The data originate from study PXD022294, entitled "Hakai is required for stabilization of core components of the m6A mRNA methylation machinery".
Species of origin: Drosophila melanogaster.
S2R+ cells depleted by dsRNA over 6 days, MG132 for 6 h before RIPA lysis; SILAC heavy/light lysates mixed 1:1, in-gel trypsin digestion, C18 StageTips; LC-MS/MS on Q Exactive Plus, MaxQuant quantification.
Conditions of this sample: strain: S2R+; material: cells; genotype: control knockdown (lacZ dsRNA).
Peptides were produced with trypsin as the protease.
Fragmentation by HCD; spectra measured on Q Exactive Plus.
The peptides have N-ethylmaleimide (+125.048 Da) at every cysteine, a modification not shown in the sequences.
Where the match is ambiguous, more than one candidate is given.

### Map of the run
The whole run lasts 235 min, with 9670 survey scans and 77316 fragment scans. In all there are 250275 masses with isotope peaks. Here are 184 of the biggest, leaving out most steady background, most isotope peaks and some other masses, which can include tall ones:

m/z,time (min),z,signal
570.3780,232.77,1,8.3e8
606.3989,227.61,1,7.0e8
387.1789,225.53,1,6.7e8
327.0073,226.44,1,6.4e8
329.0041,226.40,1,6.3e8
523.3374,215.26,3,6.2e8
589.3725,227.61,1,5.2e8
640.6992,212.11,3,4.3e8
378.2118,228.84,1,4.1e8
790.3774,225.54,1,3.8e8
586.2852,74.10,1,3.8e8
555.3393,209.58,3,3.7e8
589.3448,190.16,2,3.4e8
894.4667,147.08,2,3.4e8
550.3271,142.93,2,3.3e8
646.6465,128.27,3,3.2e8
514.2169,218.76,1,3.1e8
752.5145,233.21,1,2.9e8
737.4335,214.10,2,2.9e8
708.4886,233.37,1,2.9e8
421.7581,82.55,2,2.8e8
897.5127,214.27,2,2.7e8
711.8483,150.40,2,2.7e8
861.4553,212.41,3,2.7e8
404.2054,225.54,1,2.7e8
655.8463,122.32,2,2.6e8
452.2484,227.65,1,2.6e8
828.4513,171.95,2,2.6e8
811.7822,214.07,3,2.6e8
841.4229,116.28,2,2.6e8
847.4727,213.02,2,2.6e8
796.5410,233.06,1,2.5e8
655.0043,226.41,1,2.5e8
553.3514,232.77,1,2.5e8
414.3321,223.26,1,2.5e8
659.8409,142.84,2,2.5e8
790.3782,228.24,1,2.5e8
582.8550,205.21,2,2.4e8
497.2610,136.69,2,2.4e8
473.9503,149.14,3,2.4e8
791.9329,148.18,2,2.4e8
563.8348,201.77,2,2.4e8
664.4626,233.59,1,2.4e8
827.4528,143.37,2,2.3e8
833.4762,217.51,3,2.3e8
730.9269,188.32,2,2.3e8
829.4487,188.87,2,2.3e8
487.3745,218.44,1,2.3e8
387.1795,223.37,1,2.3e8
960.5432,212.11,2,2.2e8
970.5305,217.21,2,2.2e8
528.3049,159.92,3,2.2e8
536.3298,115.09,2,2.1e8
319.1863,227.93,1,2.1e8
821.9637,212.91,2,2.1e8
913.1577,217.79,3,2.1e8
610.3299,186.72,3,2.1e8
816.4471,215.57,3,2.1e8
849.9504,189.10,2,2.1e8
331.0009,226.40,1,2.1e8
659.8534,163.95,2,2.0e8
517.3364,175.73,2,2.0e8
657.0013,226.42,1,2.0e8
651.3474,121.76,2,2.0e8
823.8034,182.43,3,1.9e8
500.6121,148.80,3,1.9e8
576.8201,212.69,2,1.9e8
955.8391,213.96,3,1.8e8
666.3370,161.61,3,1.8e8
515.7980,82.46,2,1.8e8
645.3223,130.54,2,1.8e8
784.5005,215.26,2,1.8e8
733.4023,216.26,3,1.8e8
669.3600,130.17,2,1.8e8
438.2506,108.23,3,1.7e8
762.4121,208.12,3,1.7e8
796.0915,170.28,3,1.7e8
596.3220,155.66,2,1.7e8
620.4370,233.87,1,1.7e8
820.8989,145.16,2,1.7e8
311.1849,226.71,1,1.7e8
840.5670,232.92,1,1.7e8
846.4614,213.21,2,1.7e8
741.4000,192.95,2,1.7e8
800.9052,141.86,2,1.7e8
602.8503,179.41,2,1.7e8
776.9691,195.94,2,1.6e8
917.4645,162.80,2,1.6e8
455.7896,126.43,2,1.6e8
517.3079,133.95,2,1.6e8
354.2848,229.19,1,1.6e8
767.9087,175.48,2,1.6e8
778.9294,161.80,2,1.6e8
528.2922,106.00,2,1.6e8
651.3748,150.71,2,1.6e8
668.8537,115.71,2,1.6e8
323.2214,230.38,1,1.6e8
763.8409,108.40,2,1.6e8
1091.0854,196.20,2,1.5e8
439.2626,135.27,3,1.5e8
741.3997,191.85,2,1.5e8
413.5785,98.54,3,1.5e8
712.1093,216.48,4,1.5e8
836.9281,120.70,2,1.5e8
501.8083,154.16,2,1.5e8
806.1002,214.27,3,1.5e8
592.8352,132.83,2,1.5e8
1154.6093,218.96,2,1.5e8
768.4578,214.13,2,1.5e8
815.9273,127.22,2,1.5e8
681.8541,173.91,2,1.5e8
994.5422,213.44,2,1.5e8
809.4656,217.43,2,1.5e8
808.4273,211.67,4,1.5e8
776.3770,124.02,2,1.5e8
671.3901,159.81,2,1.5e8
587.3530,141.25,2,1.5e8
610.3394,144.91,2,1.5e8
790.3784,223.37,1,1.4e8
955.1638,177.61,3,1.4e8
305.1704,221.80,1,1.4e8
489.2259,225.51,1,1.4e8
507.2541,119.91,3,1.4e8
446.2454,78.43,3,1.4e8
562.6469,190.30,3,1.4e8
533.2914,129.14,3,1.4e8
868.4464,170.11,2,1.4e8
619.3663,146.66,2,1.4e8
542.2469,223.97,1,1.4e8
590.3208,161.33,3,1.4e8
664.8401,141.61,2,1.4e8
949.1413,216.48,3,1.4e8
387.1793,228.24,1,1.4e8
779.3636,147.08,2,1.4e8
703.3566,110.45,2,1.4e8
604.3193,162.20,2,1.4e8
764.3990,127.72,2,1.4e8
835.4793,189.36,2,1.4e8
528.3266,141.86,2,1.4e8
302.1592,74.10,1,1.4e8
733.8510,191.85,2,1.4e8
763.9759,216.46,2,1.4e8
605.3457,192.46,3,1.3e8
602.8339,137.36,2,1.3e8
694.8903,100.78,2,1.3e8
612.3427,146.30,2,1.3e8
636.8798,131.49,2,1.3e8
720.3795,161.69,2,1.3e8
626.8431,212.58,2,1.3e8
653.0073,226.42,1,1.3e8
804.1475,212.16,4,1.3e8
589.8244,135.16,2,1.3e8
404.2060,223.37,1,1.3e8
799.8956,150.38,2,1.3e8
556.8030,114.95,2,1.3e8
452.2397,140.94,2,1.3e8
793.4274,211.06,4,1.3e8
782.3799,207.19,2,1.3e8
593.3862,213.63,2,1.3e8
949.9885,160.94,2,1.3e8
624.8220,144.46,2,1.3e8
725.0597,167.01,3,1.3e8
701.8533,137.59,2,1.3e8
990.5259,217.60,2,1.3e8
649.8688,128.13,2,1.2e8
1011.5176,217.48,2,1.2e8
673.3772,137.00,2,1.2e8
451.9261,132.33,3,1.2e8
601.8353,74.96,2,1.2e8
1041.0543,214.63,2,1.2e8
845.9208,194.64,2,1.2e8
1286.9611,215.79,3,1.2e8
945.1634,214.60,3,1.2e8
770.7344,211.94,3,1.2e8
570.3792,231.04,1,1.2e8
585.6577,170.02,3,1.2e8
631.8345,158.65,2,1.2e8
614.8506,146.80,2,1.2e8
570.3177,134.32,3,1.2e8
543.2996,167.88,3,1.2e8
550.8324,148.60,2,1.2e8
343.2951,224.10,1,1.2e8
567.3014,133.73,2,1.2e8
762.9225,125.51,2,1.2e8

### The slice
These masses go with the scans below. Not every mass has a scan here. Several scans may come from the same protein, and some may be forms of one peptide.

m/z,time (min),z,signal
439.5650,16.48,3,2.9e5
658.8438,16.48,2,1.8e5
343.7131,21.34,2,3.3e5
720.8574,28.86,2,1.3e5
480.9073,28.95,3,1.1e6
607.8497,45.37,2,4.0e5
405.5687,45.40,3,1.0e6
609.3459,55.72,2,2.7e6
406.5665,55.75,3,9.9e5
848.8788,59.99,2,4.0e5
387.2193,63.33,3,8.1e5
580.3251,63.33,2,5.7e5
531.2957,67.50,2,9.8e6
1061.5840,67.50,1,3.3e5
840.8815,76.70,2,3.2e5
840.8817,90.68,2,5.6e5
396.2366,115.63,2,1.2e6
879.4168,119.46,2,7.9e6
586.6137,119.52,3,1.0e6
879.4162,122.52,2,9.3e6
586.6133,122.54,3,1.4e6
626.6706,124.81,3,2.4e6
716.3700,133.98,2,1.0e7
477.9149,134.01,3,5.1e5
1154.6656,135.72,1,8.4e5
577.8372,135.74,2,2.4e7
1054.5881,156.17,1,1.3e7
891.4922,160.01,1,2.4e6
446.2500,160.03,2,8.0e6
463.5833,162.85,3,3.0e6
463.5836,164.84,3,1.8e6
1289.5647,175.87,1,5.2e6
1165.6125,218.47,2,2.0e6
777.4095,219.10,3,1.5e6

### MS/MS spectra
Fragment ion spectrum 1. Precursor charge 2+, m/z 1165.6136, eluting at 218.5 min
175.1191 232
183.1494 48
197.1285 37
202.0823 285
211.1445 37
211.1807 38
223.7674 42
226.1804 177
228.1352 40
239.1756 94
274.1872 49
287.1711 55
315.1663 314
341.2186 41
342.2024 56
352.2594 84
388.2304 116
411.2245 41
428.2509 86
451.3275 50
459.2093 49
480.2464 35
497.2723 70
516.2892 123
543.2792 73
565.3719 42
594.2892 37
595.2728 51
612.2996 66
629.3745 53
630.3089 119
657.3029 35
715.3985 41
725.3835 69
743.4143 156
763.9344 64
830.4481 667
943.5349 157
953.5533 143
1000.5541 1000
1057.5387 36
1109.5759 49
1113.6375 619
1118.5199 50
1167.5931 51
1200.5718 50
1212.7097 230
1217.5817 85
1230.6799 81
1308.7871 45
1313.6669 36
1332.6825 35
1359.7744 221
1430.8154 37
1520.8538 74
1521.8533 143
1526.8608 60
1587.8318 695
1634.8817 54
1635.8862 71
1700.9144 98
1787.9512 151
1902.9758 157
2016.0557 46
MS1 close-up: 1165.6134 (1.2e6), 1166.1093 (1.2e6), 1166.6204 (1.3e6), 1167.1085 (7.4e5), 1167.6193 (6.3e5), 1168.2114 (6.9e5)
Identified fragments: 175.1191 y1 +R, 274.1872 y2 +V, 388.2304 y3 +N, 516.2892 y4 +Q, 629.3745 y5 +L, 743.4143 y6 +N, 830.4481 y7 +S, 943.5349 y8 +I, 1000.5541 y9 +G, 1113.6375 y10 +L, 1212.7097 y11 +V, 1359.7744 y12 +F, 1700.9144 y14 +IC, 1787.9512 y15 +S, 1902.9758 y16 +D, 2016.0557 y17 +L, 202.0823 b2 +SN, 315.1663 b3 +I, 428.2509 b4 +L, 543.2792 b5 +D, 630.3089 b6 +S, 1118.5199 b9 +ICF, 1217.5817 b10 +V, 411.2245 b4-17, 612.2996 b6-18, 725.3835 b7-18, 1200.5718 b10-17, 287.1711 a3, 228.1352 int NI, 341.2186 int NIL, 342.2024 int ILD
Top hit: SNILDSICFVLGISNLQNVR 99%
From: LD32453p (Q4QQB8)

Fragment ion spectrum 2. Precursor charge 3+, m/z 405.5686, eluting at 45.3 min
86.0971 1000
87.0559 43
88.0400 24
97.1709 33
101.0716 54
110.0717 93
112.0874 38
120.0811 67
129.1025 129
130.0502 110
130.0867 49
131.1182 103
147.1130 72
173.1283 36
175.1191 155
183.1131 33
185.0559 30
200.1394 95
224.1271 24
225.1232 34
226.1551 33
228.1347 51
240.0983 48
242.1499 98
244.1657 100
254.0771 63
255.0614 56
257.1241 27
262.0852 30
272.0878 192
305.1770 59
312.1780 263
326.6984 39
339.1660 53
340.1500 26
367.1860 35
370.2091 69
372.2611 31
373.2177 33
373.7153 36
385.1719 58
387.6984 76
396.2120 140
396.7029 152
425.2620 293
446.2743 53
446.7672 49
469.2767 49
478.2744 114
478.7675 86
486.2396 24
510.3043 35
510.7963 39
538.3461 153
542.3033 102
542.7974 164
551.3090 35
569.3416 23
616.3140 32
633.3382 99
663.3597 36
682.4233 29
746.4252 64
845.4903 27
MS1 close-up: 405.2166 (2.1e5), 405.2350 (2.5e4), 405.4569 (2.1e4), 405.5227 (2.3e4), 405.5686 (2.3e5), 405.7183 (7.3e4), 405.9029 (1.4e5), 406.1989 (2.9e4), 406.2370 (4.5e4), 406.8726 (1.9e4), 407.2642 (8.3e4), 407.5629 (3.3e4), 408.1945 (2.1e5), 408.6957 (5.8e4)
Identified fragments: 147.1130 y1 +K, 244.1657 y2 +P, 372.2611 y3 +K, 633.3382 y5 +NM(ox), 746.4252 y6 +L, 373.7153 y6^2, 845.4903 y7 +V, 551.3090 y9^2 +QQ, 242.1499 b2 +IQ, 370.2091 b3 +Q, 469.2767 b4 +V, 129.1025 y1-18, 130.0867 y1-17, 226.1551 y2-18, 569.3416 y5-64, 616.3140 y5-17, 682.4233 y6-64, 478.7675 y8-17^2, 542.7974 y9-17^2, 225.1232 b2-17, 86.0971 imm(L/I), 87.0559 imm(N), 101.0716 imm(Q)
Top hit: IQQVLNM(ox)KPK 99%
From: LD32453p (Q4QQB8)

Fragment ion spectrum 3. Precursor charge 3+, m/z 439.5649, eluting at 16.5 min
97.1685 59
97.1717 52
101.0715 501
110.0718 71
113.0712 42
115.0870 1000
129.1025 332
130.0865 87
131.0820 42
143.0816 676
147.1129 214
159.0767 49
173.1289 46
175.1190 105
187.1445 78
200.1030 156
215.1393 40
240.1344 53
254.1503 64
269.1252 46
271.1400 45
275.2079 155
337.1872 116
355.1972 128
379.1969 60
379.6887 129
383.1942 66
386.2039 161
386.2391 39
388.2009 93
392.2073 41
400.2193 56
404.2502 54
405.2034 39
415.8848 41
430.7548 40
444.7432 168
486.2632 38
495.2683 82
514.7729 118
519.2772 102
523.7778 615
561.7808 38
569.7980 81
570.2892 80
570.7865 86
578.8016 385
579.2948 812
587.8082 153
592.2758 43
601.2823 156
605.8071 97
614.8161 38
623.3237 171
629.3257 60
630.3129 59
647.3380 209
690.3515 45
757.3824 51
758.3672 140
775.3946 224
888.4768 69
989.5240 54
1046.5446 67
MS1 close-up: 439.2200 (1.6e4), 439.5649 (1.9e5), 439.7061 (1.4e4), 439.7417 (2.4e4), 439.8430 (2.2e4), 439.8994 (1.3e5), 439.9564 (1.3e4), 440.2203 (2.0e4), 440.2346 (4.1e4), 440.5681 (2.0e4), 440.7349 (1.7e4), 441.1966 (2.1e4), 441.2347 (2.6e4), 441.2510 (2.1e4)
Identified fragments: 147.1129 y1 +K, 275.2079 y2 +K, 404.2502 y3 +E, 519.2772 y4 +D, 647.3380 y5 +Q, 775.3946 y6 +Q, 388.2009 y6^2, 888.4768 y7 +I, 444.7432 y7^2, 989.5240 y8 +T, 495.2683 y8^2, 1046.5446 y9 +G, 523.7778 y9^2, 587.8082 y10^2 +Q, 392.2073 y10^3, 623.3237 y11^2 +A, 415.8848 y11^3, 143.0816 b2 +AA, 271.1400 b3 +Q, 129.1025 y1-18, 130.0865 y1-17, 386.2391 y3-18, 629.3257 y5-18, 630.3129 y5-17, 757.3824 y6-18, 758.3672 y6-17, 379.1969 y6-18^2, 379.6887 y6-17^2, 486.2632 y8-18^2, 514.7729 y9-18^2, 578.8016 y10-18^2, 579.2948 y10-17^2, 614.8161 y11-17^2, 115.0870 a2, 131.0820 int GT-28, 159.0767 int GT, 187.1445 int TI-28, 200.1030 int AQ, 215.1393 int TI, 400.2193 int QGTI, 101.0715 imm(Q)
Top hit: AAQGTIQQDEKK 99%
From: LD32453p (Q4QQB8)

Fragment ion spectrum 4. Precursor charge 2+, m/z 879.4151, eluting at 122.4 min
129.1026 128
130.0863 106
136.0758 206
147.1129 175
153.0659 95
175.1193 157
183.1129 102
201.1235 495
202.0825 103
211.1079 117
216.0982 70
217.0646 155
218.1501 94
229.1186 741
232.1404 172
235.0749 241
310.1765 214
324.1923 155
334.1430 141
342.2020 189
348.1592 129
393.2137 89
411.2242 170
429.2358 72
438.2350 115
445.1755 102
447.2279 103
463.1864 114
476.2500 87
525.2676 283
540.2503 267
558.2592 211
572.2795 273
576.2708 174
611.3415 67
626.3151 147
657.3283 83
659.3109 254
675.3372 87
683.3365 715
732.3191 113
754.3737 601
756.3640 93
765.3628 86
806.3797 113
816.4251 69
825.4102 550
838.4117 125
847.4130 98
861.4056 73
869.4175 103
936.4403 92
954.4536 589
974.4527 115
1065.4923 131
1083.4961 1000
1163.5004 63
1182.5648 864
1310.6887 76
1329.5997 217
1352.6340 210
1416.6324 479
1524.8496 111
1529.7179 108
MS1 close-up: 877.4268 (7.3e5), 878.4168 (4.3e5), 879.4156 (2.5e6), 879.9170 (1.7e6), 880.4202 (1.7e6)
Identified fragments: 147.1129 y1 +K, 310.1765 y2 +Y, 438.2350 y3 +Q, 525.2676 y4 +S, 626.3151 y5 +T, 683.3365 y6 +G, 754.3737 y7 +A, 825.4102 y8 +A, 954.4536 y9 +E, 1083.4961 y10 +E, 1182.5648 y11 +V, 1329.5997 y12 +M(ox), 1416.6324 y13 +S, 1529.7179 y14 +L, 765.3628 y14^2, 229.1186 b2 +EV, 342.2020 b3 +L, 429.2358 b4 +S, 576.2708 b5 +M(ox), 675.3372 b6 +V, 129.1026 y1-18, 130.0863 y1-17, 936.4403 y9-18, 1065.4923 y10-18, 1352.6340 y13-64, 756.3640 y14-18^2, 806.3797 y15-17^2, 211.1079 b2-18, 324.1923 b3-18, 411.2242 b4-18, 558.2592 b5-18, 611.3415 b6-64, 657.3283 b6-18, 201.1235 a2, 847.4130 precursor-64^2, 216.0982 int SQ, 217.0646 int SM(ox)-18, 235.0749 int SM(ox), 334.1430 int SM(ox)V, 348.1592 int LSM(ox), 447.2279 int VLSM(ox), 463.1864 int SM(ox)VE, 136.0758 imm(Y)
Top hit: EVLSM(ox)VEEAAGTSQYK 99%
From: LD32453p (Q4QQB8)

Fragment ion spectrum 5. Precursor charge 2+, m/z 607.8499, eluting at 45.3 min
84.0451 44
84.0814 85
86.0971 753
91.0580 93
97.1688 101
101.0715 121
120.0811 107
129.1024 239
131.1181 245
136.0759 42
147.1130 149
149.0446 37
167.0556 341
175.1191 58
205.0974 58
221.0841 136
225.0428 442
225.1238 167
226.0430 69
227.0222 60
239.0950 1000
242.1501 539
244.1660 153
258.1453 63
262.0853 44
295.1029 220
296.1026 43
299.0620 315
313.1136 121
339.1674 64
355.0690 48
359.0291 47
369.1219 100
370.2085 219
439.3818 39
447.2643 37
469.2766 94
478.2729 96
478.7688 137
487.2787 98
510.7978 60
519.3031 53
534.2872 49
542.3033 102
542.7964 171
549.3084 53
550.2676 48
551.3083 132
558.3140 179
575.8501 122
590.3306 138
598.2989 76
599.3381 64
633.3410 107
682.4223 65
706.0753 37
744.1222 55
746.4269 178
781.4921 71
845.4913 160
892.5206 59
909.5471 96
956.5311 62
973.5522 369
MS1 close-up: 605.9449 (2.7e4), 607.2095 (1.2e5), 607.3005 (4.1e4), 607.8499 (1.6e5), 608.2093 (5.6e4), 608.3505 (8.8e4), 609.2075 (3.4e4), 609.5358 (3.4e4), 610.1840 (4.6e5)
Same neutral mass as scan 2, at another charge and at about the same time. Recurring here: that scan's b3, b4, y1, y2, y5, y6, y7 and y9^2.
Identified fragments: 147.1130 y1 +K, 244.1660 y2 +P, 633.3410 y5 +NM(ox)K, 746.4269 y6 +L, 845.4913 y7 +V, 973.5522 y8 +Q, 487.2787 y8^2, 551.3083 y9^2 +Q, 242.1501 b2 +IQ, 370.2085 b3 +Q, 469.2766 b4 +V, 129.1024 y1-18, 682.4223 y6-64, 781.4921 y7-64, 909.5471 y8-64, 956.5311 y8-17, 478.7688 y8-17^2, 542.7964 y9-17^2, 225.1238 b2-17, 575.8501 precursor-64^2, 599.3381 precursor-17^2, 84.0451 imm(Q-17), 84.0814 imm(K-17), 86.0971 imm(L/I), 101.0715 imm(Q)
Top hit: IQQVLNM(ox)KPK 99%
From: LD32453p (Q4QQB8)

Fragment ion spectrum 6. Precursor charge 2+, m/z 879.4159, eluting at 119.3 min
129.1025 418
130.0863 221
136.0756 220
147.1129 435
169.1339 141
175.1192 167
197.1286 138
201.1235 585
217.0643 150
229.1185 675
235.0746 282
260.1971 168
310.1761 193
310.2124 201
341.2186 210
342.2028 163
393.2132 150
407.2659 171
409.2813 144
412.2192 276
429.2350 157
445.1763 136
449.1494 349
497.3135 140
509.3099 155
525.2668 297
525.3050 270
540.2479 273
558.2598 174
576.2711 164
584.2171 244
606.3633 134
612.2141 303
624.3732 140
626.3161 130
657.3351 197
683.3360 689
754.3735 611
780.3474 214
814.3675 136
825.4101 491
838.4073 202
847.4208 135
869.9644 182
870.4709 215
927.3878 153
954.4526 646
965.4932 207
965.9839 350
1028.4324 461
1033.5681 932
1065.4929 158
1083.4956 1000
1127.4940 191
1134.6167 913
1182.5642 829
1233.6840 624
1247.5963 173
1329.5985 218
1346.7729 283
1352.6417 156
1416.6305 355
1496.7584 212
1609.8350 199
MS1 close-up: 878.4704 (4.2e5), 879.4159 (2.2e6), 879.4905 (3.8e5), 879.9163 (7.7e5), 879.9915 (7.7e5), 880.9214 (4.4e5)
The same precursor as scan 4, but 3 min earlier. Shared peaks include that scan's y6, y7, y8, y9, y10, y11, y12 and y13.
Identified fragments: 147.1129 y1 +K, 310.1761 y2 +Y, 525.2668 y4 +SQ, 626.3161 y5 +T, 683.3360 y6 +G, 754.3735 y7 +A, 825.4101 y8 +A, 954.4526 y9 +E, 1083.4956 y10 +E, 1182.5642 y11 +V, 1329.5985 y12 +M(ox), 1416.6305 y13 +S, 229.1185 b2 +EV, 342.2028 b3 +L, 429.2350 b4 +S, 576.2711 b5 +M(ox), 129.1025 y1-18, 130.0863 y1-17, 1065.4929 y10-18, 1352.6417 y13-64, 558.2598 b5-18, 201.1235 a2, 847.4208 precursor-64^2, 217.0643 int SM(ox)-18, 235.0746 int SM(ox), 136.0756 imm(Y)
Top hit: EVLSM(ox)VEEAAGTSQYK 99%
From: LD32453p (Q4QQB8)

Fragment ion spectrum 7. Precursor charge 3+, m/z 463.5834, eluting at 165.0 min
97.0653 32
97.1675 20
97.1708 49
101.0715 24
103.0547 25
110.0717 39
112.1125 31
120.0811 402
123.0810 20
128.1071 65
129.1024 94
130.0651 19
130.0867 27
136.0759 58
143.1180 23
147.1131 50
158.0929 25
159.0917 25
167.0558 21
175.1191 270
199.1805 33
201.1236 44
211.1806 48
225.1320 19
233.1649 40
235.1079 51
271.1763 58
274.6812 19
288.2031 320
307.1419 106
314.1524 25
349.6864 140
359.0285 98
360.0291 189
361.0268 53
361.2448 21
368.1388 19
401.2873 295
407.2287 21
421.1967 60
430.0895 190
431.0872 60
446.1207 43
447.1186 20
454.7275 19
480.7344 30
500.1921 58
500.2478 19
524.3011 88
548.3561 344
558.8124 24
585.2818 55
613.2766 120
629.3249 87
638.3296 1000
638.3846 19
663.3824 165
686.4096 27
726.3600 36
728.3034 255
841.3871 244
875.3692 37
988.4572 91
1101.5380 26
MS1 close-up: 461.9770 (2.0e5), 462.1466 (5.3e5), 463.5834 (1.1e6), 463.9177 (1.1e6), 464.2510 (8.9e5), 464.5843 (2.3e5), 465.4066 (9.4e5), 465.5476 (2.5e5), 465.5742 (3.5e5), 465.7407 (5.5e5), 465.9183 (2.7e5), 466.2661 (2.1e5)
Identified fragments: 175.1191 y1 +R, 288.2031 y2 +I, 401.2873 y3 +L, 548.3561 y4 +F, 274.6812 y4^2, 663.3824 y5 +D, 524.3011 y8^2 +RDI, 638.3296 y9^2 +C, 613.2766 b4, 307.1419 b4^2, 726.3600 b5 +I, 841.3871 b6 +D, 421.1967 b6^2, 988.4572 b7 +F, 1101.5380 b8 +L, 158.0929 y1-17, 271.1763 y2-17, 629.3249 y9-18^2, 314.1524 a2, 585.2818 a4, 500.1921 int CRD, 500.2478 int RDID, 120.0811 imm(F)
Top hit: ICRDIDFLIR 99%
From: LD32453p (Q4QQB8)

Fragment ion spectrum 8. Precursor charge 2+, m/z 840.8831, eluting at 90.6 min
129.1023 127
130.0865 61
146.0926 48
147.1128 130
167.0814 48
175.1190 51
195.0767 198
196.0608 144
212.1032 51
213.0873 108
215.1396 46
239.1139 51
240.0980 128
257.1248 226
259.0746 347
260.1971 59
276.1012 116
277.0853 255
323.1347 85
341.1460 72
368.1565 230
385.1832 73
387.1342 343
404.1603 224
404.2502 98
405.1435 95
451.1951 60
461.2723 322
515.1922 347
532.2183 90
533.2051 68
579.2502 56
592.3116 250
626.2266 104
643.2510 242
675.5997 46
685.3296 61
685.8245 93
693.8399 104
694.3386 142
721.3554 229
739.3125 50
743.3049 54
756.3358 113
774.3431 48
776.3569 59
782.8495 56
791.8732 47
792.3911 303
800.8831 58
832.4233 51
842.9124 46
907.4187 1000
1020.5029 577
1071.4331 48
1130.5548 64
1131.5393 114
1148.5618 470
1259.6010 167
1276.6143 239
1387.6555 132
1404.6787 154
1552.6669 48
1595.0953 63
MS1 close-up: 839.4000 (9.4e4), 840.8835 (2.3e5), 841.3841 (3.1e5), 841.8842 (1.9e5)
Identified fragments: 147.1128 y1 +K, 260.1971 y2 +I, 404.2502 y4 +GS, 461.2723 y5 +G, 592.3116 y6 +M, 721.3554 y7 +E, 792.3911 y8 +A, 907.4187 y9 +D, 1020.5029 y10 +I, 1148.5618 y11 +Q, 1276.6143 y12 +Q, 1404.6787 y13 +Q, 776.3569 y14^2 +M(ox), 277.0853 b2 +EM(ox), 405.1435 b3 +Q, 533.2051 b4 +Q, 774.3431 b6 +QI, 129.1023 y1-18, 130.0865 y1-17, 1130.5548 y11-18, 1131.5393 y11-17, 1259.6010 y12-17, 1387.6555 y13-17, 693.8399 y13-18^2, 213.0873 b2-64, 259.0746 b2-18, 341.1460 b3-64, 387.1342 b3-18, 515.1922 b4-18, 643.2510 b5-18, 756.3358 b6-18, 1071.4331 b9-18, 257.1248 int QQ, 276.1012 int M(ox)Q, 385.1832 int QQQ, 404.1603 int M(ox)QQ, 532.2183 int M(ox)QQQ, 694.3386 y13-18^2 13C
Top hit: EM(ox)QQQIDAEMGGSIK 99%
From: LD32453p (Q4QQB8)

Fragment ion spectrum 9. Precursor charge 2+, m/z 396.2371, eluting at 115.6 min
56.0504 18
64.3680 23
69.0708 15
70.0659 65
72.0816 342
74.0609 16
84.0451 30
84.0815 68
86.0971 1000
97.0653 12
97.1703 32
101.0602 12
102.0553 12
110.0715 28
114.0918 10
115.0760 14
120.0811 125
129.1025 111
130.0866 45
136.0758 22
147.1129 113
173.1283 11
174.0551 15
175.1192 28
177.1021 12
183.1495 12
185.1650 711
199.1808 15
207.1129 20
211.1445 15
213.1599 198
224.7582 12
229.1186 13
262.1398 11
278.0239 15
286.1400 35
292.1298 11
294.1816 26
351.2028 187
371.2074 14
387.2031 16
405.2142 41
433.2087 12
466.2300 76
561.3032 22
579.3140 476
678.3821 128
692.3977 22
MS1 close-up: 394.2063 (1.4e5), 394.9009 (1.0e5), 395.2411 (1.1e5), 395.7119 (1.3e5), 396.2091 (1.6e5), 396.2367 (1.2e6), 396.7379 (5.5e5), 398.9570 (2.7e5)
Identified fragments: 147.1129 y1 +K, 294.1816 y2 +F, 351.2028 y3 +G, 466.2300 y4 +D, 579.3140 y5 +L, 678.3821 y6 +V, 213.1599 b2 +LV, 129.1025 y1-18, 130.0866 y1-17, 561.3032 y5-18, 185.1650 a2, 229.1186 int LD, 286.1400 int LDG, 433.2087 int LDGF, 72.0816 imm(V), 84.0815 imm(K-17), 86.0971 imm(L/I), 120.0811 imm(F)
Top hit: LVLDGFK 99%
From: LD32453p (Q4QQB8)

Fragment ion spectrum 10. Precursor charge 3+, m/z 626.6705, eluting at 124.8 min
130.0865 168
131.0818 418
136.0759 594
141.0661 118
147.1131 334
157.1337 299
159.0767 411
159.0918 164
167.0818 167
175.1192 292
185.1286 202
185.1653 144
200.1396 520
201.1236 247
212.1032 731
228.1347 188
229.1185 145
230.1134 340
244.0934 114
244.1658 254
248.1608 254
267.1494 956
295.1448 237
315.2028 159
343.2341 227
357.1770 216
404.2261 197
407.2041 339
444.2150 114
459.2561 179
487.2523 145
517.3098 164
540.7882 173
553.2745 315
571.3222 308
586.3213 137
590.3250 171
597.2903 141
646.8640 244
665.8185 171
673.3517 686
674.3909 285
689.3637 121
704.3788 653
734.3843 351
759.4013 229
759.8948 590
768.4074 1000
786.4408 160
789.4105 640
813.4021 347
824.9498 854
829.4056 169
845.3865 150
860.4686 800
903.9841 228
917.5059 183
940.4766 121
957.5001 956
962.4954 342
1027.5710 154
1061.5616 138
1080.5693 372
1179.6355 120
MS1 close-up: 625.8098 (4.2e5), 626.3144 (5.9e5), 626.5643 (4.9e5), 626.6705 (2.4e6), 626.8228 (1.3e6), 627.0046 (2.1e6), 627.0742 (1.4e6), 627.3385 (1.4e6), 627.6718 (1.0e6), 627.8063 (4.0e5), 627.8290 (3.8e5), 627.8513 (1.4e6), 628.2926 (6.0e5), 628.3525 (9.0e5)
Identified fragments: 147.1131 y1 +K, 248.1608 y2 +T, 789.4105 y8, 917.5059 y9 +K, 459.2561 y9^2, 1080.5693 y10 +Y, 540.7882 y10^2, 1179.6355 y11 +V, 590.3250 y11^2, 646.8640 y12^2 +L, 704.3788 y13^2 +D, 768.4074 y14^2 +Q, 824.9498 y15^2 +L, 860.4686 y16^2 +A, 903.9841 y17^2 +S, 159.0767 b2 +AS, 230.1134 b3 +A, 130.0865 y1-17, 343.2341 y3-18, 201.1236 y4-17^2, 759.4013 y14-18^2, 759.8948 y14-17^2, 141.0661 b2-18, 212.1032 b3-18, 131.0818 a2, 157.1337 int AL-28, 185.1286 int AL, 229.1185 int DL, 244.0934 int QD, 357.1770 int LQD, 136.0759 imm(Y)
Top hit: ASALQDLVYKN(deam)GQAGITK 95%
From: LD32453p (Q4QQB8)

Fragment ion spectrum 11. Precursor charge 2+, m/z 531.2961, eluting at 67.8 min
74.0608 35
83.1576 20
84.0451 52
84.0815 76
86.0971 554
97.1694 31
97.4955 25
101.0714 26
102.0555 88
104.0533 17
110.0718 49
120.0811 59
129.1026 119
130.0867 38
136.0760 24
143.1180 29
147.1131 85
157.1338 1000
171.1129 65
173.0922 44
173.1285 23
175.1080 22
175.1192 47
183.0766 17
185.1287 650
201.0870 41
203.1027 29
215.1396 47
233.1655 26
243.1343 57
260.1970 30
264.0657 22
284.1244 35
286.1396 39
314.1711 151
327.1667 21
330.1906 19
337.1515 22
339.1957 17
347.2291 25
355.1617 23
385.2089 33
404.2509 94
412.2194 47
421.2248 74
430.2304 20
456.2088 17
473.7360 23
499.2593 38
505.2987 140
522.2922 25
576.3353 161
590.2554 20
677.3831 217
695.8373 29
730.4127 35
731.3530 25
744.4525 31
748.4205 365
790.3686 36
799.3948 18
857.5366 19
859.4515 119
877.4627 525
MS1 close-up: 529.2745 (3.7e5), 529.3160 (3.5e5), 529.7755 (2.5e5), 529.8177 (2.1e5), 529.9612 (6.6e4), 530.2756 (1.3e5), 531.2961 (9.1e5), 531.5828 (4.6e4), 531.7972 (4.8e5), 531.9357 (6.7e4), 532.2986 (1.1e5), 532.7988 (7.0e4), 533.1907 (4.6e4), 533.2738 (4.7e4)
Identified fragments: 147.1131 y1 +K, 260.1970 y2 +L, 347.2291 y3 +S, 404.2509 y4 +G, 505.2987 y5 +T, 576.3353 y6 +A, 677.3831 y7 +T, 339.1957 y7^2, 748.4205 y8 +A, 877.4627 y9 +E, 185.1287 b2 +AL, 314.1711 b3 +E, 385.2089 b4 +A, 129.1026 y1-18, 130.0867 y1-17, 330.1906 y7-18^2, 730.4127 y8-18, 859.4515 y9-18, 430.2304 y9-18^2, 157.1338 a2, 522.2922 precursor-18^2, 173.0922 int AT, 183.0766 int EA-18, 201.0870 int EA, 215.1396 int LE-28, 243.1343 int LE, 74.0608 imm(T), 84.0451 imm(E-18), 84.0815 imm(K-17), 86.0971 imm(L/I), 102.0555 imm(E)
Top hit: ALEATATGSLK 99%
From: LD32453p (Q4QQB8)

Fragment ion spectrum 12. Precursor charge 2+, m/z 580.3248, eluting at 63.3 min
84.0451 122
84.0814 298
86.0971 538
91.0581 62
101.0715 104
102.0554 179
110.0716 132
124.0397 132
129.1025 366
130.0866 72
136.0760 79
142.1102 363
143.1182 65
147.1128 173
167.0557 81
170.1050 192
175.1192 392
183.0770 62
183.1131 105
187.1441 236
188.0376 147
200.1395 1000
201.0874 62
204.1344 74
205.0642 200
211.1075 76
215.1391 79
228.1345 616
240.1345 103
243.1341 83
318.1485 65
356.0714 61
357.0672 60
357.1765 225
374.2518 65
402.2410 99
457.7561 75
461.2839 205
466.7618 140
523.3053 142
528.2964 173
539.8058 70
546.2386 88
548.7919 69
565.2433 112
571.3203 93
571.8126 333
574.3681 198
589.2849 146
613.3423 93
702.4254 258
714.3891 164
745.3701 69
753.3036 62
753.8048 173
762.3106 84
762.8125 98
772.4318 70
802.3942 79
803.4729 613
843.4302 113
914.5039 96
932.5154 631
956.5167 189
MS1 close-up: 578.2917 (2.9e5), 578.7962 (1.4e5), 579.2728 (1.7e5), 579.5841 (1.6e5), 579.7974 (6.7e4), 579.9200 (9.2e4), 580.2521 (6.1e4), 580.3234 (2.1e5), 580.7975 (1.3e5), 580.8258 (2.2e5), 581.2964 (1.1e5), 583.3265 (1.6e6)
Identified fragments: 175.1192 y1 +R, 374.2518 y3 +AK, 461.2839 y4 +S, 574.3681 y5 +L, 702.4254 y6 +Q, 803.4729 y7 +T, 402.2410 y7^2, 932.5154 y8 +E, 466.7618 y8^2, 523.3053 y9^2 +L, 228.1345 b2 +NL, 357.1765 b3 +E, 914.5039 y8-18, 457.7561 y8-18^2, 211.1075 b2-17, 200.1395 a2, 571.3203 precursor-18^2, 571.8126 precursor-17^2, 215.1391 int LE-28, 243.1341 int LE, 84.0451 imm(E-18), 84.0814 imm(K-17), 86.0971 imm(L/I), 101.0715 imm(Q), 102.0554 imm(E)
Top hit: NLETQLSAKR 99%
From: LD32453p (Q4QQB8)

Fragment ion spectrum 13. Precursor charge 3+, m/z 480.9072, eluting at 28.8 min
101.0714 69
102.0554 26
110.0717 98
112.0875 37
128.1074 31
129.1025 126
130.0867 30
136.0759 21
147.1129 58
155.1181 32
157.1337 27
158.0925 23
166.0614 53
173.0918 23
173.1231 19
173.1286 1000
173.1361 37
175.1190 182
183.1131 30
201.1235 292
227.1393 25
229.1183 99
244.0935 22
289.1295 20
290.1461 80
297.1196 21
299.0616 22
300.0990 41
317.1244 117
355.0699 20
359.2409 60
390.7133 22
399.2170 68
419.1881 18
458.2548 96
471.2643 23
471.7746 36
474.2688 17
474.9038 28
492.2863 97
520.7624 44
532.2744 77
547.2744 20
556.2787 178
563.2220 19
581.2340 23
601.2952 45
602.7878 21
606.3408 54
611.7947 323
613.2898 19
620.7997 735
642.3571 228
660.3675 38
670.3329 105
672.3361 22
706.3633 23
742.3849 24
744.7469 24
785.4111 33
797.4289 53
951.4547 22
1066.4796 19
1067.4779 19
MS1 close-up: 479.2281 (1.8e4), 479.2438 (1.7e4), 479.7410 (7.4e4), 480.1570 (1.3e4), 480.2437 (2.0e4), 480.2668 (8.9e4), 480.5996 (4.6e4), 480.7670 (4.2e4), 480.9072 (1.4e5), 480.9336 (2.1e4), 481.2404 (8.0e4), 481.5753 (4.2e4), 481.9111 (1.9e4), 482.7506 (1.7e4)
Identified fragments: 175.1190 y1 +R, 290.1461 y2 +D, 419.1881 y3 +E, 532.2744 y4 +I, 660.3675 y5 +K, 797.4289 y6 +H, 399.2170 y6^2, 520.7624 y8^2 +NE, 556.2787 y9^2 +A, 620.7997 y10^2 +E, 670.3329 y11^2 +V, 201.1235 b2 +TV, 158.0925 y1-17, 642.3571 y5-18, 547.2744 y9-18^2, 611.7947 y10-18^2, 183.1131 b2-18, 173.1286 a2, 474.9038 precursor-18^3, 229.1183 int VE, 244.0935 int NE, 102.0554 imm(E), 110.0717 imm(H), 112.0875 imm(R-17)
Top hit: TVEANEHKIEDR 99%
From: LD32453p (Q4QQB8)

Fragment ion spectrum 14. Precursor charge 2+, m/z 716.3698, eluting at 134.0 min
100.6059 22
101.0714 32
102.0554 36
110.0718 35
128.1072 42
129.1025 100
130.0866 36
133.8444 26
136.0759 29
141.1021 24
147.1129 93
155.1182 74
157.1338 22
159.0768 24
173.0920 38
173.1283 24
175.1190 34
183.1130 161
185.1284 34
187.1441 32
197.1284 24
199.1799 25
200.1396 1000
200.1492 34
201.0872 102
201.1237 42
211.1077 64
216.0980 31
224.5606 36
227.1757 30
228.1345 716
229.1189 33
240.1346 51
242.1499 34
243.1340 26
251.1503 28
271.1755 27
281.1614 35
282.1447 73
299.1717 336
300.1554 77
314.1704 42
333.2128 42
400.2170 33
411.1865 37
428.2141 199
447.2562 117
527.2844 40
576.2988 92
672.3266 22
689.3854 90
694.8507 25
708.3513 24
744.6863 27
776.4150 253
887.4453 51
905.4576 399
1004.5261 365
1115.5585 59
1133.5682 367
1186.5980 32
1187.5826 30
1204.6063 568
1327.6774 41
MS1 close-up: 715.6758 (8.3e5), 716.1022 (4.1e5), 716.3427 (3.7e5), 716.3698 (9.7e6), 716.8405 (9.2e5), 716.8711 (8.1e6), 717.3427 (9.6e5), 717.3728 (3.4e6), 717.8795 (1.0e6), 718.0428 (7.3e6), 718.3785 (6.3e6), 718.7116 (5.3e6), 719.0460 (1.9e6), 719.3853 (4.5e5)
Identified fragments: 147.1129 y1 +K, 333.2128 y3 +SV, 447.2562 y4 +N, 576.2988 y5 +E, 689.3854 y6 +I, 776.4150 y7 +S, 905.4576 y8 +E, 1004.5261 y9 +V, 1133.5682 y10 +E, 1204.6063 y11 +A, 228.1345 b2 +NL, 299.1717 b3 +A, 428.2141 b4 +E, 527.2844 b5 +V, 129.1025 y1-18, 130.0866 y1-17, 887.4453 y8-18, 1115.5585 y10-18, 1186.5980 y11-18, 1187.5826 y11-17, 211.1077 b2-17, 281.1614 b3-18, 282.1447 b3-17, 411.1865 b4-17, 200.1396 a2, 271.1755 a3, 400.2170 a4, 157.1338 int LA-28, 173.0920 int AE-28, 173.1283 int SI-28, 183.1130 int SI-18, 185.1284 int LA, 201.0872 int AE, 201.1237 int SI, 229.1189 int EV, 243.1340 int IE, 300.1554 int AEV, 314.1704 int LAE, 102.0554 imm(E)
Top hit: NLAEVESIENSVK 99%
From: LD32453p (Q4QQB8)

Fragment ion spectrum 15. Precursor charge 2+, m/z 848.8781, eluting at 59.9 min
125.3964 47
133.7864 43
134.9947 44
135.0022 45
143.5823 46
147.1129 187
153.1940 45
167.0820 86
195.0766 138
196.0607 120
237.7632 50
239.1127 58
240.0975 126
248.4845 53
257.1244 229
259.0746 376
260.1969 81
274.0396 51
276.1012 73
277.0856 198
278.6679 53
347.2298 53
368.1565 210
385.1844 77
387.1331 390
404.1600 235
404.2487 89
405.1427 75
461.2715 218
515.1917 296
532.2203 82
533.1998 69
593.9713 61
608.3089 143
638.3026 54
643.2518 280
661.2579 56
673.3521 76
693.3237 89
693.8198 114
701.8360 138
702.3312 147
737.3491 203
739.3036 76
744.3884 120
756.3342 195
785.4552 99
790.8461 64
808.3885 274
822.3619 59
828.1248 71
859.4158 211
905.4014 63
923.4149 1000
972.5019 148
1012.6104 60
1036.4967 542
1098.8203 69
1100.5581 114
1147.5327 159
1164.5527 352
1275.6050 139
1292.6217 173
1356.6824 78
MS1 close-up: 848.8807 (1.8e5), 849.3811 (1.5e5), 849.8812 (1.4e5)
Relative to scan 8, this peptide measures about 15.99 Da heavier. Shared peaks include scan 8's b2, b3, b4, y1, y2, y4 and y5. Moved by the same mass: that scan's y6 to 608.3089, y7 to 737.3491, y8 to 808.3885, y9 to 923.4149, y10 to 1036.4967.
Identified fragments: 147.1129 y1 +K, 260.1969 y2 +I, 347.2298 y3 +S, 404.2487 y4 +G, 461.2715 y5 +G, 608.3089 y6 +M(ox), 737.3491 y7 +E, 808.3885 y8 +A, 923.4149 y9 +D, 1036.4967 y10 +I, 1164.5527 y11 +Q, 1292.6217 y12 +Q, 277.0856 b2 +EM(ox), 405.1427 b3 +Q, 533.1998 b4 +Q, 661.2579 b5 +Q, 673.3521 y7-64, 744.3884 y8-64, 859.4158 y9-64, 905.4014 y9-18, 972.5019 y10-64, 1100.5581 y11-64, 1147.5327 y11-17, 1275.6050 y12-17, 638.3026 y12-17^2, 1356.6824 y13-64, 701.8360 y13-18^2, 702.3312 y13-17^2, 259.0746 b2-18, 387.1331 b3-18, 515.1917 b4-18, 643.2518 b5-18, 756.3342 b6-18, 257.1244 int QQ, 276.1012 int M(ox)Q, 385.1844 int QQQ, 404.1600 int M(ox)QQ, 532.2203 int M(ox)QQQ
Top hit: EM(ox)QQQIDAEM(ox)GGSIK 99%
From: LD32453p (Q4QQB8)

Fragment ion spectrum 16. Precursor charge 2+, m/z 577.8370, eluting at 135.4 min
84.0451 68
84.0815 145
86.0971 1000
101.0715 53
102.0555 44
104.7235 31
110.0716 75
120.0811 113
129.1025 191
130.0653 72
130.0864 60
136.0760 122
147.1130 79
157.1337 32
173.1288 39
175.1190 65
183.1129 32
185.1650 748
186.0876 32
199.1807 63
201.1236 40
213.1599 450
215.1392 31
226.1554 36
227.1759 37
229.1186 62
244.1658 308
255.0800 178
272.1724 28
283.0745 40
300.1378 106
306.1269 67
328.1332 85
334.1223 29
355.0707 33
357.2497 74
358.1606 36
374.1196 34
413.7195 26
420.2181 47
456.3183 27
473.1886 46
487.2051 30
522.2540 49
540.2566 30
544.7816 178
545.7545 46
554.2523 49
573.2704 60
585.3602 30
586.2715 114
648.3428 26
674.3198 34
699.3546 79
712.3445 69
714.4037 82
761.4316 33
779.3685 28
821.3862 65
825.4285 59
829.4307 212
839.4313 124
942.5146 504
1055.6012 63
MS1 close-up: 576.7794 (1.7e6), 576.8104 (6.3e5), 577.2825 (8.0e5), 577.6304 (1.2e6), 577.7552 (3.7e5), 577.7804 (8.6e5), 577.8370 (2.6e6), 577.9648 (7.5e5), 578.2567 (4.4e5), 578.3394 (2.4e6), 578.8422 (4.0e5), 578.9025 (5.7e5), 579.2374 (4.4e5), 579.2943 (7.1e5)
Identified fragments: 147.1130 y1 +K, 244.1658 y2 +P, 357.2497 y3 +L, 456.3183 y4 +V, 585.3602 y5 +E, 714.4037 y6 +E, 829.4307 y7 +D, 942.5146 y8 +L, 1055.6012 y9 +L, 213.1599 b2 +VL, 699.3546 b6, 129.1025 y1-18, 130.0864 y1-17, 226.1554 y2-18, 185.1650 a2, 199.1807 int LL-28, 201.1236 int LD-28, 227.1759 int LL, 229.1186 int LD, 358.1606 int LDE, 374.1196 int DEE, 473.1886 int DEEV, 487.2051 int LDEE, 84.0451 imm(E-18), 84.0815 imm(K-17), 86.0971 imm(L/I), 102.0555 imm(E)
Top hit: VLLDEEVLPK 99%
From: LD32453p (Q4QQB8)

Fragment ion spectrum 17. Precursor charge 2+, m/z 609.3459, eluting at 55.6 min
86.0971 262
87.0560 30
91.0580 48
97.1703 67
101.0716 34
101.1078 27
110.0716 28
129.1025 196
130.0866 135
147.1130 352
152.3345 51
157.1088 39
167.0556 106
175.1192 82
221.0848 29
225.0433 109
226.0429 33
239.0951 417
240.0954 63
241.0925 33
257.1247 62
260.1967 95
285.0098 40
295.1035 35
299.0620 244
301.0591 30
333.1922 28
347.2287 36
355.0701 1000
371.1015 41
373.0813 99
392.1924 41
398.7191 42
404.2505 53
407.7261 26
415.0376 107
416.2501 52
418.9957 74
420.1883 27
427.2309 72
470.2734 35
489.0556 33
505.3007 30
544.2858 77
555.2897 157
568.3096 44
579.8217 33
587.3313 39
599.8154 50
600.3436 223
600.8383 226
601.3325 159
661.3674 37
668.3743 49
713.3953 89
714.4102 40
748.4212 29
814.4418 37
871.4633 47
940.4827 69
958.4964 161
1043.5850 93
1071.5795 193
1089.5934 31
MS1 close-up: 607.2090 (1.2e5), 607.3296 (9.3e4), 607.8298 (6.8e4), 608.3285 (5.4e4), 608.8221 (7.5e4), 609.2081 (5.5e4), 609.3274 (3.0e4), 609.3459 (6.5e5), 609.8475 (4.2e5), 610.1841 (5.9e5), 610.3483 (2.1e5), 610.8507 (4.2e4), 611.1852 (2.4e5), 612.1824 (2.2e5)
Compared with scan 11, this peptide measures about 156.10 Da heavier. The peaks in common include that scan's y1, y2, y3, y4, y5 and y8. Shifted by that mass: that scan's b3 to 470.2734 (b4 here).
Identified fragments: 147.1130 y1 +K, 260.1967 y2 +L, 347.2287 y3 +S, 404.2505 y4 +G, 505.3007 y5 +T, 748.4212 y8 +ATA, 470.2734 b4, 713.3953 b7 +ATA, 814.4418 b8 +T, 407.7261 b8^2, 871.4633 b9 +G, 958.4964 b10 +S, 1071.5795 b11 +L, 129.1025 y1-18, 130.0866 y1-17, 398.7191 b8-18^2, 427.2309 b9-18^2, 940.4827 b10-18, 1043.5850 a11, 600.3436 precursor-18^2, 600.8383 precursor-17^2, 86.0971 imm(L/I), 101.1078 imm(K)
Top hit: RALEATATGSLK 99%
From: LD32453p (Q4QQB8)

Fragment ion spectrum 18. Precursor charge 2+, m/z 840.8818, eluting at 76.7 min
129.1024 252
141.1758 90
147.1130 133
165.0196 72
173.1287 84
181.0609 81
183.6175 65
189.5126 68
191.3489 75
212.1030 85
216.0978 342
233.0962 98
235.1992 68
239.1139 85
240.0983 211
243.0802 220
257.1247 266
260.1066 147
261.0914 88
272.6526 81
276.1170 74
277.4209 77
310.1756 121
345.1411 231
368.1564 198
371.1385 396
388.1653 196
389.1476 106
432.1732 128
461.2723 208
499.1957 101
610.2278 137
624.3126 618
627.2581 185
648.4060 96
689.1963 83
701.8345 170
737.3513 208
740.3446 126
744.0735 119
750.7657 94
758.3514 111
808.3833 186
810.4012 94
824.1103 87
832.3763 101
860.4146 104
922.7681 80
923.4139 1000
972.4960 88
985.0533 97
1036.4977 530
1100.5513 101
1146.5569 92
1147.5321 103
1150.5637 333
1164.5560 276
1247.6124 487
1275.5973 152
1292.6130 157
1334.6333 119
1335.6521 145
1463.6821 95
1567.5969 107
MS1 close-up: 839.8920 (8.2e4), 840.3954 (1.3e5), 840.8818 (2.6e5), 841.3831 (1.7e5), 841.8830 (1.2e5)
Compared with scan 15, the neutral mass is about 15.99 Da lighter. The peaks in common include scan 15's y1, y5, y7, y8, y9, y10, y11 and y12. Shifted by that mass: that scan's b2 to 261.0914, b3 to 389.1476.
Identified fragments: 147.1130 y1 +K, 461.2723 y5, 737.3513 y7 +EM(ox), 808.3833 y8 +A, 923.4139 y9 +D, 1036.4977 y10 +I, 1164.5560 y11 +Q, 1292.6130 y12 +Q, 261.0914 b2 +EM, 389.1476 b3 +Q, 758.3514 b6 +QQI, 129.1024 y1-18, 972.4960 y10-64, 1100.5513 y11-64, 1146.5569 y11-18, 1147.5321 y11-17, 1275.5973 y12-17, 701.8345 y13-18^2, 243.0802 b2-18, 371.1385 b3-18, 499.1957 b4-18, 627.2581 b5-18, 740.3446 b6-18, 233.0962 a2, 832.3763 precursor-17^2, 257.1247 int QQ, 260.1066 int MQ, 388.1653 int MQQ
Top hit: EMQQQIDAEM(ox)GGSIK 99%
From: LD32453p (Q4QQB8)

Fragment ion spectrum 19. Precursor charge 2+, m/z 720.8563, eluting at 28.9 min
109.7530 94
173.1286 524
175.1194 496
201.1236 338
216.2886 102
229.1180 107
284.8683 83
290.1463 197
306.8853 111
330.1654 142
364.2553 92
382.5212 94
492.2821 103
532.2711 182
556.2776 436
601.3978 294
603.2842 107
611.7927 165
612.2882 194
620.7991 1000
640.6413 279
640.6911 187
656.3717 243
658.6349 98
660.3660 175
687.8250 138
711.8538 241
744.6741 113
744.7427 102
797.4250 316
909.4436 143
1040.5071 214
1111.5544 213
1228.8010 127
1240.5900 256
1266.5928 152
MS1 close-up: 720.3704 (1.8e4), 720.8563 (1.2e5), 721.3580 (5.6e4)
The same neutral mass as scan 13, at another charge and at about the same time. The peaks in common include that scan's b2, y1, y2, y4, y5, y6, y9^2 and y10^2.
Identified fragments: 175.1194 y1 +R, 290.1463 y2 +D, 532.2711 y4 +IE, 660.3660 y5 +K, 797.4250 y6 +H, 1040.5071 y8 +NE, 1111.5544 y9 +A, 556.2776 y9^2, 1240.5900 y10 +E, 620.7991 y10^2, 201.1236 b2 +TV, 330.1654 b3 +E, 909.4436 b8, 1266.5928 b11 +IED, 611.7927 y10-18^2, 612.2882 y10-17^2, 173.1286 a2, 711.8538 precursor-18^2, 229.1180 int VE
Top hit: TVEANEHKIEDR 99%
From: LD32453p (Q4QQB8)

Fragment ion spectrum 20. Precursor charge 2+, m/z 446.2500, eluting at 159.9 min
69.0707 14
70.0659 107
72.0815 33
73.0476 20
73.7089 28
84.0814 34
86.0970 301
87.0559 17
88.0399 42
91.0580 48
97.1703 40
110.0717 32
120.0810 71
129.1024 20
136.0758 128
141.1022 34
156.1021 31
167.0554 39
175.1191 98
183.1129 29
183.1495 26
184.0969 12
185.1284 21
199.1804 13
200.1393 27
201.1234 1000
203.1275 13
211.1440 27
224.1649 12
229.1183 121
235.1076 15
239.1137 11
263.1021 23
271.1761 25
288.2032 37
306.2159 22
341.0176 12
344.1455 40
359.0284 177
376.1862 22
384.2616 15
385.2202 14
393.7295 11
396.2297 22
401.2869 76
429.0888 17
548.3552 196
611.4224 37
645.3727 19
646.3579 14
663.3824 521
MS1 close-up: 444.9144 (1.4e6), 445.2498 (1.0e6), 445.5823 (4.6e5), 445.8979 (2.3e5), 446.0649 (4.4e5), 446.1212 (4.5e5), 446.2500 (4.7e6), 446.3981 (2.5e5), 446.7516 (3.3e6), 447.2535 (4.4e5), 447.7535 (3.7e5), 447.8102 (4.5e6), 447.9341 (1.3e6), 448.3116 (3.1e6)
Against scan 7, the neutral mass is about 497.24 Da lighter. Shared peaks include scan 7's y1, y2, y3, y4 and y5. Moved by the same mass: scan 7's b5 to 229.1183 (b2 here), b6 to 344.1455 (b3 here).
Identified fragments: 175.1191 y1 +R, 288.2032 y2 +I, 401.2869 y3 +L, 548.3552 y4 +F, 663.3824 y5 +D, 229.1183 b2 +DI, 344.1455 b3 +D, 271.1761 y2-17, 384.2616 y3-17, 645.3727 y5-18, 646.3579 y5-17, 88.0399 a1, 201.1234 a2, 235.1076 int DF-28, 263.1021 int DF, 376.1862 int IDF, 86.0970 imm(L/I), 120.0810 imm(F)
Top hit: DIDFLIR 98%
From: LD32453p (Q4QQB8)

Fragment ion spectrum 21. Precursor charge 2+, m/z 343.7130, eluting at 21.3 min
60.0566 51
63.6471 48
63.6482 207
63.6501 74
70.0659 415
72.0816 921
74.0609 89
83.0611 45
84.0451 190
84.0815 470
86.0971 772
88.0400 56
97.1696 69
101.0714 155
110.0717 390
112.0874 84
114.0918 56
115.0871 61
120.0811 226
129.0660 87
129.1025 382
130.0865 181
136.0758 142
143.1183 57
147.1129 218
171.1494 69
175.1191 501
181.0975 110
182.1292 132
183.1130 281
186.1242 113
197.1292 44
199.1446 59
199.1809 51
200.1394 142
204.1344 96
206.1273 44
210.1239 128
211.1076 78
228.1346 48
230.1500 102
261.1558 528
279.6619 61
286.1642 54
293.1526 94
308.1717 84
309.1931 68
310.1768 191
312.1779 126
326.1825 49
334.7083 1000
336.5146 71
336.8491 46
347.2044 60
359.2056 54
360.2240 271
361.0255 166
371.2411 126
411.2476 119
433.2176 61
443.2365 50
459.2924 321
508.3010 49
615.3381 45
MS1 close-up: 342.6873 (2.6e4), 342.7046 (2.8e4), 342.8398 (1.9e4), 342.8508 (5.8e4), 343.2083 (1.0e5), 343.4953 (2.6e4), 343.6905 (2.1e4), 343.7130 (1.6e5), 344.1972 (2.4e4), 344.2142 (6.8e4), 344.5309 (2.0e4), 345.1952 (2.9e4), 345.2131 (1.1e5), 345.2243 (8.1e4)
Identified fragments: 147.1129 y1 +K, 204.1344 y2 +G, 261.1558 y3 +G, 360.2240 y4 +V, 459.2924 y5 +V, 230.1500 y5^2, 228.1346 b2 +QV, 129.1025 y1-18, 130.0865 y1-17, 186.1242 y2-18, 210.1239 b2-18, 211.1076 b2-17, 309.1931 b3-18, 310.1768 b3-17, 101.0714 a1, 200.1394 a2, 334.7083 precursor-18^2, 72.0816 imm(V), 84.0451 imm(Q-17), 84.0815 imm(K-17)
Top hit: QVVVGGK 99%
From: LD32453p (Q4QQB8)

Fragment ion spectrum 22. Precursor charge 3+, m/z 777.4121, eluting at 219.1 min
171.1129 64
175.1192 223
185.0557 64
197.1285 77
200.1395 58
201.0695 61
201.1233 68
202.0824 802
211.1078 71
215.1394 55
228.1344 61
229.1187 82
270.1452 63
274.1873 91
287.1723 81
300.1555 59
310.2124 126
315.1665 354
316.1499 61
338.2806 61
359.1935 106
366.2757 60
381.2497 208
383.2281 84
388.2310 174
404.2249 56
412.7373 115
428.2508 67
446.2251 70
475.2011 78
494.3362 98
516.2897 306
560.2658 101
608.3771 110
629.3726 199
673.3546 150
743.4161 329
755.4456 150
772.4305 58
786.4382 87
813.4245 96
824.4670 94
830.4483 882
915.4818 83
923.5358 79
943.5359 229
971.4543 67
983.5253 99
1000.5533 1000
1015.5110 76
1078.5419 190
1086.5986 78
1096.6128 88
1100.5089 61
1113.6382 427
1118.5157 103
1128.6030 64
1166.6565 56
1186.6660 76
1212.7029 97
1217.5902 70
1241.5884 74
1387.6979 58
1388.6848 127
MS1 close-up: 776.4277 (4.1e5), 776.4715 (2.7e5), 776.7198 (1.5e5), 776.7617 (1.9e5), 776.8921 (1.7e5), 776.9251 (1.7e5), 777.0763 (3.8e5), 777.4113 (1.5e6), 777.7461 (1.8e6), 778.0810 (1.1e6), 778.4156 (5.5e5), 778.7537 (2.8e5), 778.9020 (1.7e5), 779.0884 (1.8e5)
The same neutral mass as scan 1, in a different charge state. The peaks in common include that scan's y4, y5, y6, y7, y8, y9, y10 and y11.
Identified fragments: 175.1192 y1 +R, 274.1873 y2 +V, 388.2310 y3 +N, 516.2897 y4 +Q, 629.3726 y5 +L, 743.4161 y6 +N, 830.4483 y7 +S, 943.5359 y8 +I, 1000.5533 y9 +G, 1113.6382 y10 +L, 1212.7029 y11 +V, 202.0824 b2 +SN, 315.1665 b3 +I, 428.2508 b4 +L, 971.4543 b8, 1118.5157 b9 +F, 1217.5902 b10 +V, 1387.6979 b12 +LG, 813.4245 y7-17, 983.5253 y9-17, 1096.6128 y10-17, 185.0557 b2-17, 1100.5089 b9-18, 287.1723 a3, 171.1129 int LG, 200.1395 int NI-28, 201.1233 int SI, 228.1344 int NI, 229.1187 int LD, 316.1499 int LDS, 475.2011 int CFV
Top hit: SNILDSICFVLGISNLQNVR 99%
From: LD32453p (Q4QQB8)

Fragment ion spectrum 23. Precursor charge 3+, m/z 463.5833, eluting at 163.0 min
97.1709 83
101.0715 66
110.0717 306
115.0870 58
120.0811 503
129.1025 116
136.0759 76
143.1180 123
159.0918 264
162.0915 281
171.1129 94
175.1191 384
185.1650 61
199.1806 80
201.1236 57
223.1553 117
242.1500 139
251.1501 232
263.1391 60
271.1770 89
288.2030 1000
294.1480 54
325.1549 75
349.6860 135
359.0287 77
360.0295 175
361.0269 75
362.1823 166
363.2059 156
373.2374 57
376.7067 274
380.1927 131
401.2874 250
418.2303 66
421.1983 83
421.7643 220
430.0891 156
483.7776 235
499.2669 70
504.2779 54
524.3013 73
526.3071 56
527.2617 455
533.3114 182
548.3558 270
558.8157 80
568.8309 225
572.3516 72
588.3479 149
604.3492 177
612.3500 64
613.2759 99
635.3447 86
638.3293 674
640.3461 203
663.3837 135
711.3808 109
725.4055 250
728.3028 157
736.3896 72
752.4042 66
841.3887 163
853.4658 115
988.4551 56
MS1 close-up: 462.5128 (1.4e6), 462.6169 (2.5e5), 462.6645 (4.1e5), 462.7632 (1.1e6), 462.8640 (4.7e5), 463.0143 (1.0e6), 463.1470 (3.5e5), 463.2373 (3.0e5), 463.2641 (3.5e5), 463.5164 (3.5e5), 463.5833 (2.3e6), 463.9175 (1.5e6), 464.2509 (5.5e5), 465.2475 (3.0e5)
The same precursor as scan 7, but 2 min earlier. Recurring here: that scan's b7, y1, y2, y3, y4, y5, y8^2 and y9^2.
Identified fragments: 175.1191 y1 +R, 288.2030 y2 +I, 401.2874 y3 +L, 548.3558 y4 +F, 663.3837 y5 +D, 524.3013 y8^2 +RDI, 638.3293 y9^2 +C, 613.2759 b4, 841.3887 b6 +ID, 421.1983 b6^2, 988.4551 b7 +F, 271.1770 y2-17, 120.0811 imm(F)
Top hit: ICRDIDFLIR 99%
From: LD32453p (Q4QQB8)
Looks chimeric with: HLEFLAAVLQHGKDLR (4+), giving 251.1501 b2, 380.1927 b3, 527.2617 b4, 588.3479 y5, 640.3461 b5, 711.3808 b6, 725.4055 y6, 853.4658 y7

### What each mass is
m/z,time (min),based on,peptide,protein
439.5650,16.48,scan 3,AAQGTIQQDEKK,LD32453p (Q4QQB8)
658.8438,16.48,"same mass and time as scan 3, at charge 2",AAQGTIQQDEKK,LD32453p (Q4QQB8)
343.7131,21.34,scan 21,QVVVGGK,LD32453p (Q4QQB8)
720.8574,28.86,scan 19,TVEANEHKIEDR,LD32453p (Q4QQB8)
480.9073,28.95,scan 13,TVEANEHKIEDR,LD32453p (Q4QQB8)
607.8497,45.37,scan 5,IQQVLNM(ox)KPK,LD32453p (Q4QQB8)
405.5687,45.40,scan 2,IQQVLNM(ox)KPK,LD32453p (Q4QQB8)
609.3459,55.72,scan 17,RALEATATGSLK,LD32453p (Q4QQB8)
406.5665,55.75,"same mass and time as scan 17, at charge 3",RALEATATGSLK,LD32453p (Q4QQB8)
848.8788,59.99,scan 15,EM(ox)QQQIDAEM(ox)GGSIK,LD32453p (Q4QQB8)
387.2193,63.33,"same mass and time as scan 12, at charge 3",NLETQLSAKR,LD32453p (Q4QQB8)
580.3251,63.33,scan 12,NLETQLSAKR,LD32453p (Q4QQB8)
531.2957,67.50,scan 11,ALEATATGSLK,LD32453p (Q4QQB8)
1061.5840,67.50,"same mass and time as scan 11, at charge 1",ALEATATGSLK,LD32453p (Q4QQB8)
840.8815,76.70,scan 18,EMQQQIDAEM(ox)GGSIK,LD32453p (Q4QQB8)
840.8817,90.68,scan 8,EM(ox)QQQIDAEMGGSIK,LD32453p (Q4QQB8)
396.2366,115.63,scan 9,LVLDGFK,LD32453p (Q4QQB8)
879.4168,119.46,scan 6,EVLSM(ox)VEEAAGTSQYK,LD32453p (Q4QQB8)
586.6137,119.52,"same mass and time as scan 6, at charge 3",EVLSM(ox)VEEAAGTSQYK,LD32453p (Q4QQB8)
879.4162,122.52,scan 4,EVLSM(ox)VEEAAGTSQYK,LD32453p (Q4QQB8)
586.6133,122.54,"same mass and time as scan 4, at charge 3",EVLSM(ox)VEEAAGTSQYK,LD32453p (Q4QQB8)
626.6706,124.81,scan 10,ASALQDLVYKN(deam)GQAGITK,LD32453p (Q4QQB8)
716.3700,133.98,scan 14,NLAEVESIENSVK,LD32453p (Q4QQB8)
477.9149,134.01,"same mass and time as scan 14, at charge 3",NLAEVESIENSVK,LD32453p (Q4QQB8)
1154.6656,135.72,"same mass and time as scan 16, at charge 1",VLLDEEVLPK,LD32453p (Q4QQB8)
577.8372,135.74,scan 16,VLLDEEVLPK,LD32453p (Q4QQB8)
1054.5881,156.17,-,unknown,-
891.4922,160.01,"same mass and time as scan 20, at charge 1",DIDFLIR,LD32453p (Q4QQB8)
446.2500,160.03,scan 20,DIDFLIR,LD32453p (Q4QQB8)
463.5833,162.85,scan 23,ICRDIDFLIR,LD32453p (Q4QQB8)
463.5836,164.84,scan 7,ICRDIDFLIR,LD32453p (Q4QQB8)
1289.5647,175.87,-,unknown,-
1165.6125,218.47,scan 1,SNILDSICFVLGISNLQNVR,LD32453p (Q4QQB8)
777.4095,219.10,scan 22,SNILDSICFVLGISNLQNVR,LD32453p (Q4QQB8)

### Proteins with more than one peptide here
- Scans 1, 2, 3, 4, 5, 6, 7, 8, 9, 10, 11, 12, 13, 14, 15, 16, 17, 18, 19, 20, 21, 22 and 23: 16 peptides of LD32453p (Q4QQB8). These scans cover residues 17-23, 50-87, 117-123, 161-186, 208-217, 234-243, 259-270 and 281-341 of its 1190 residues.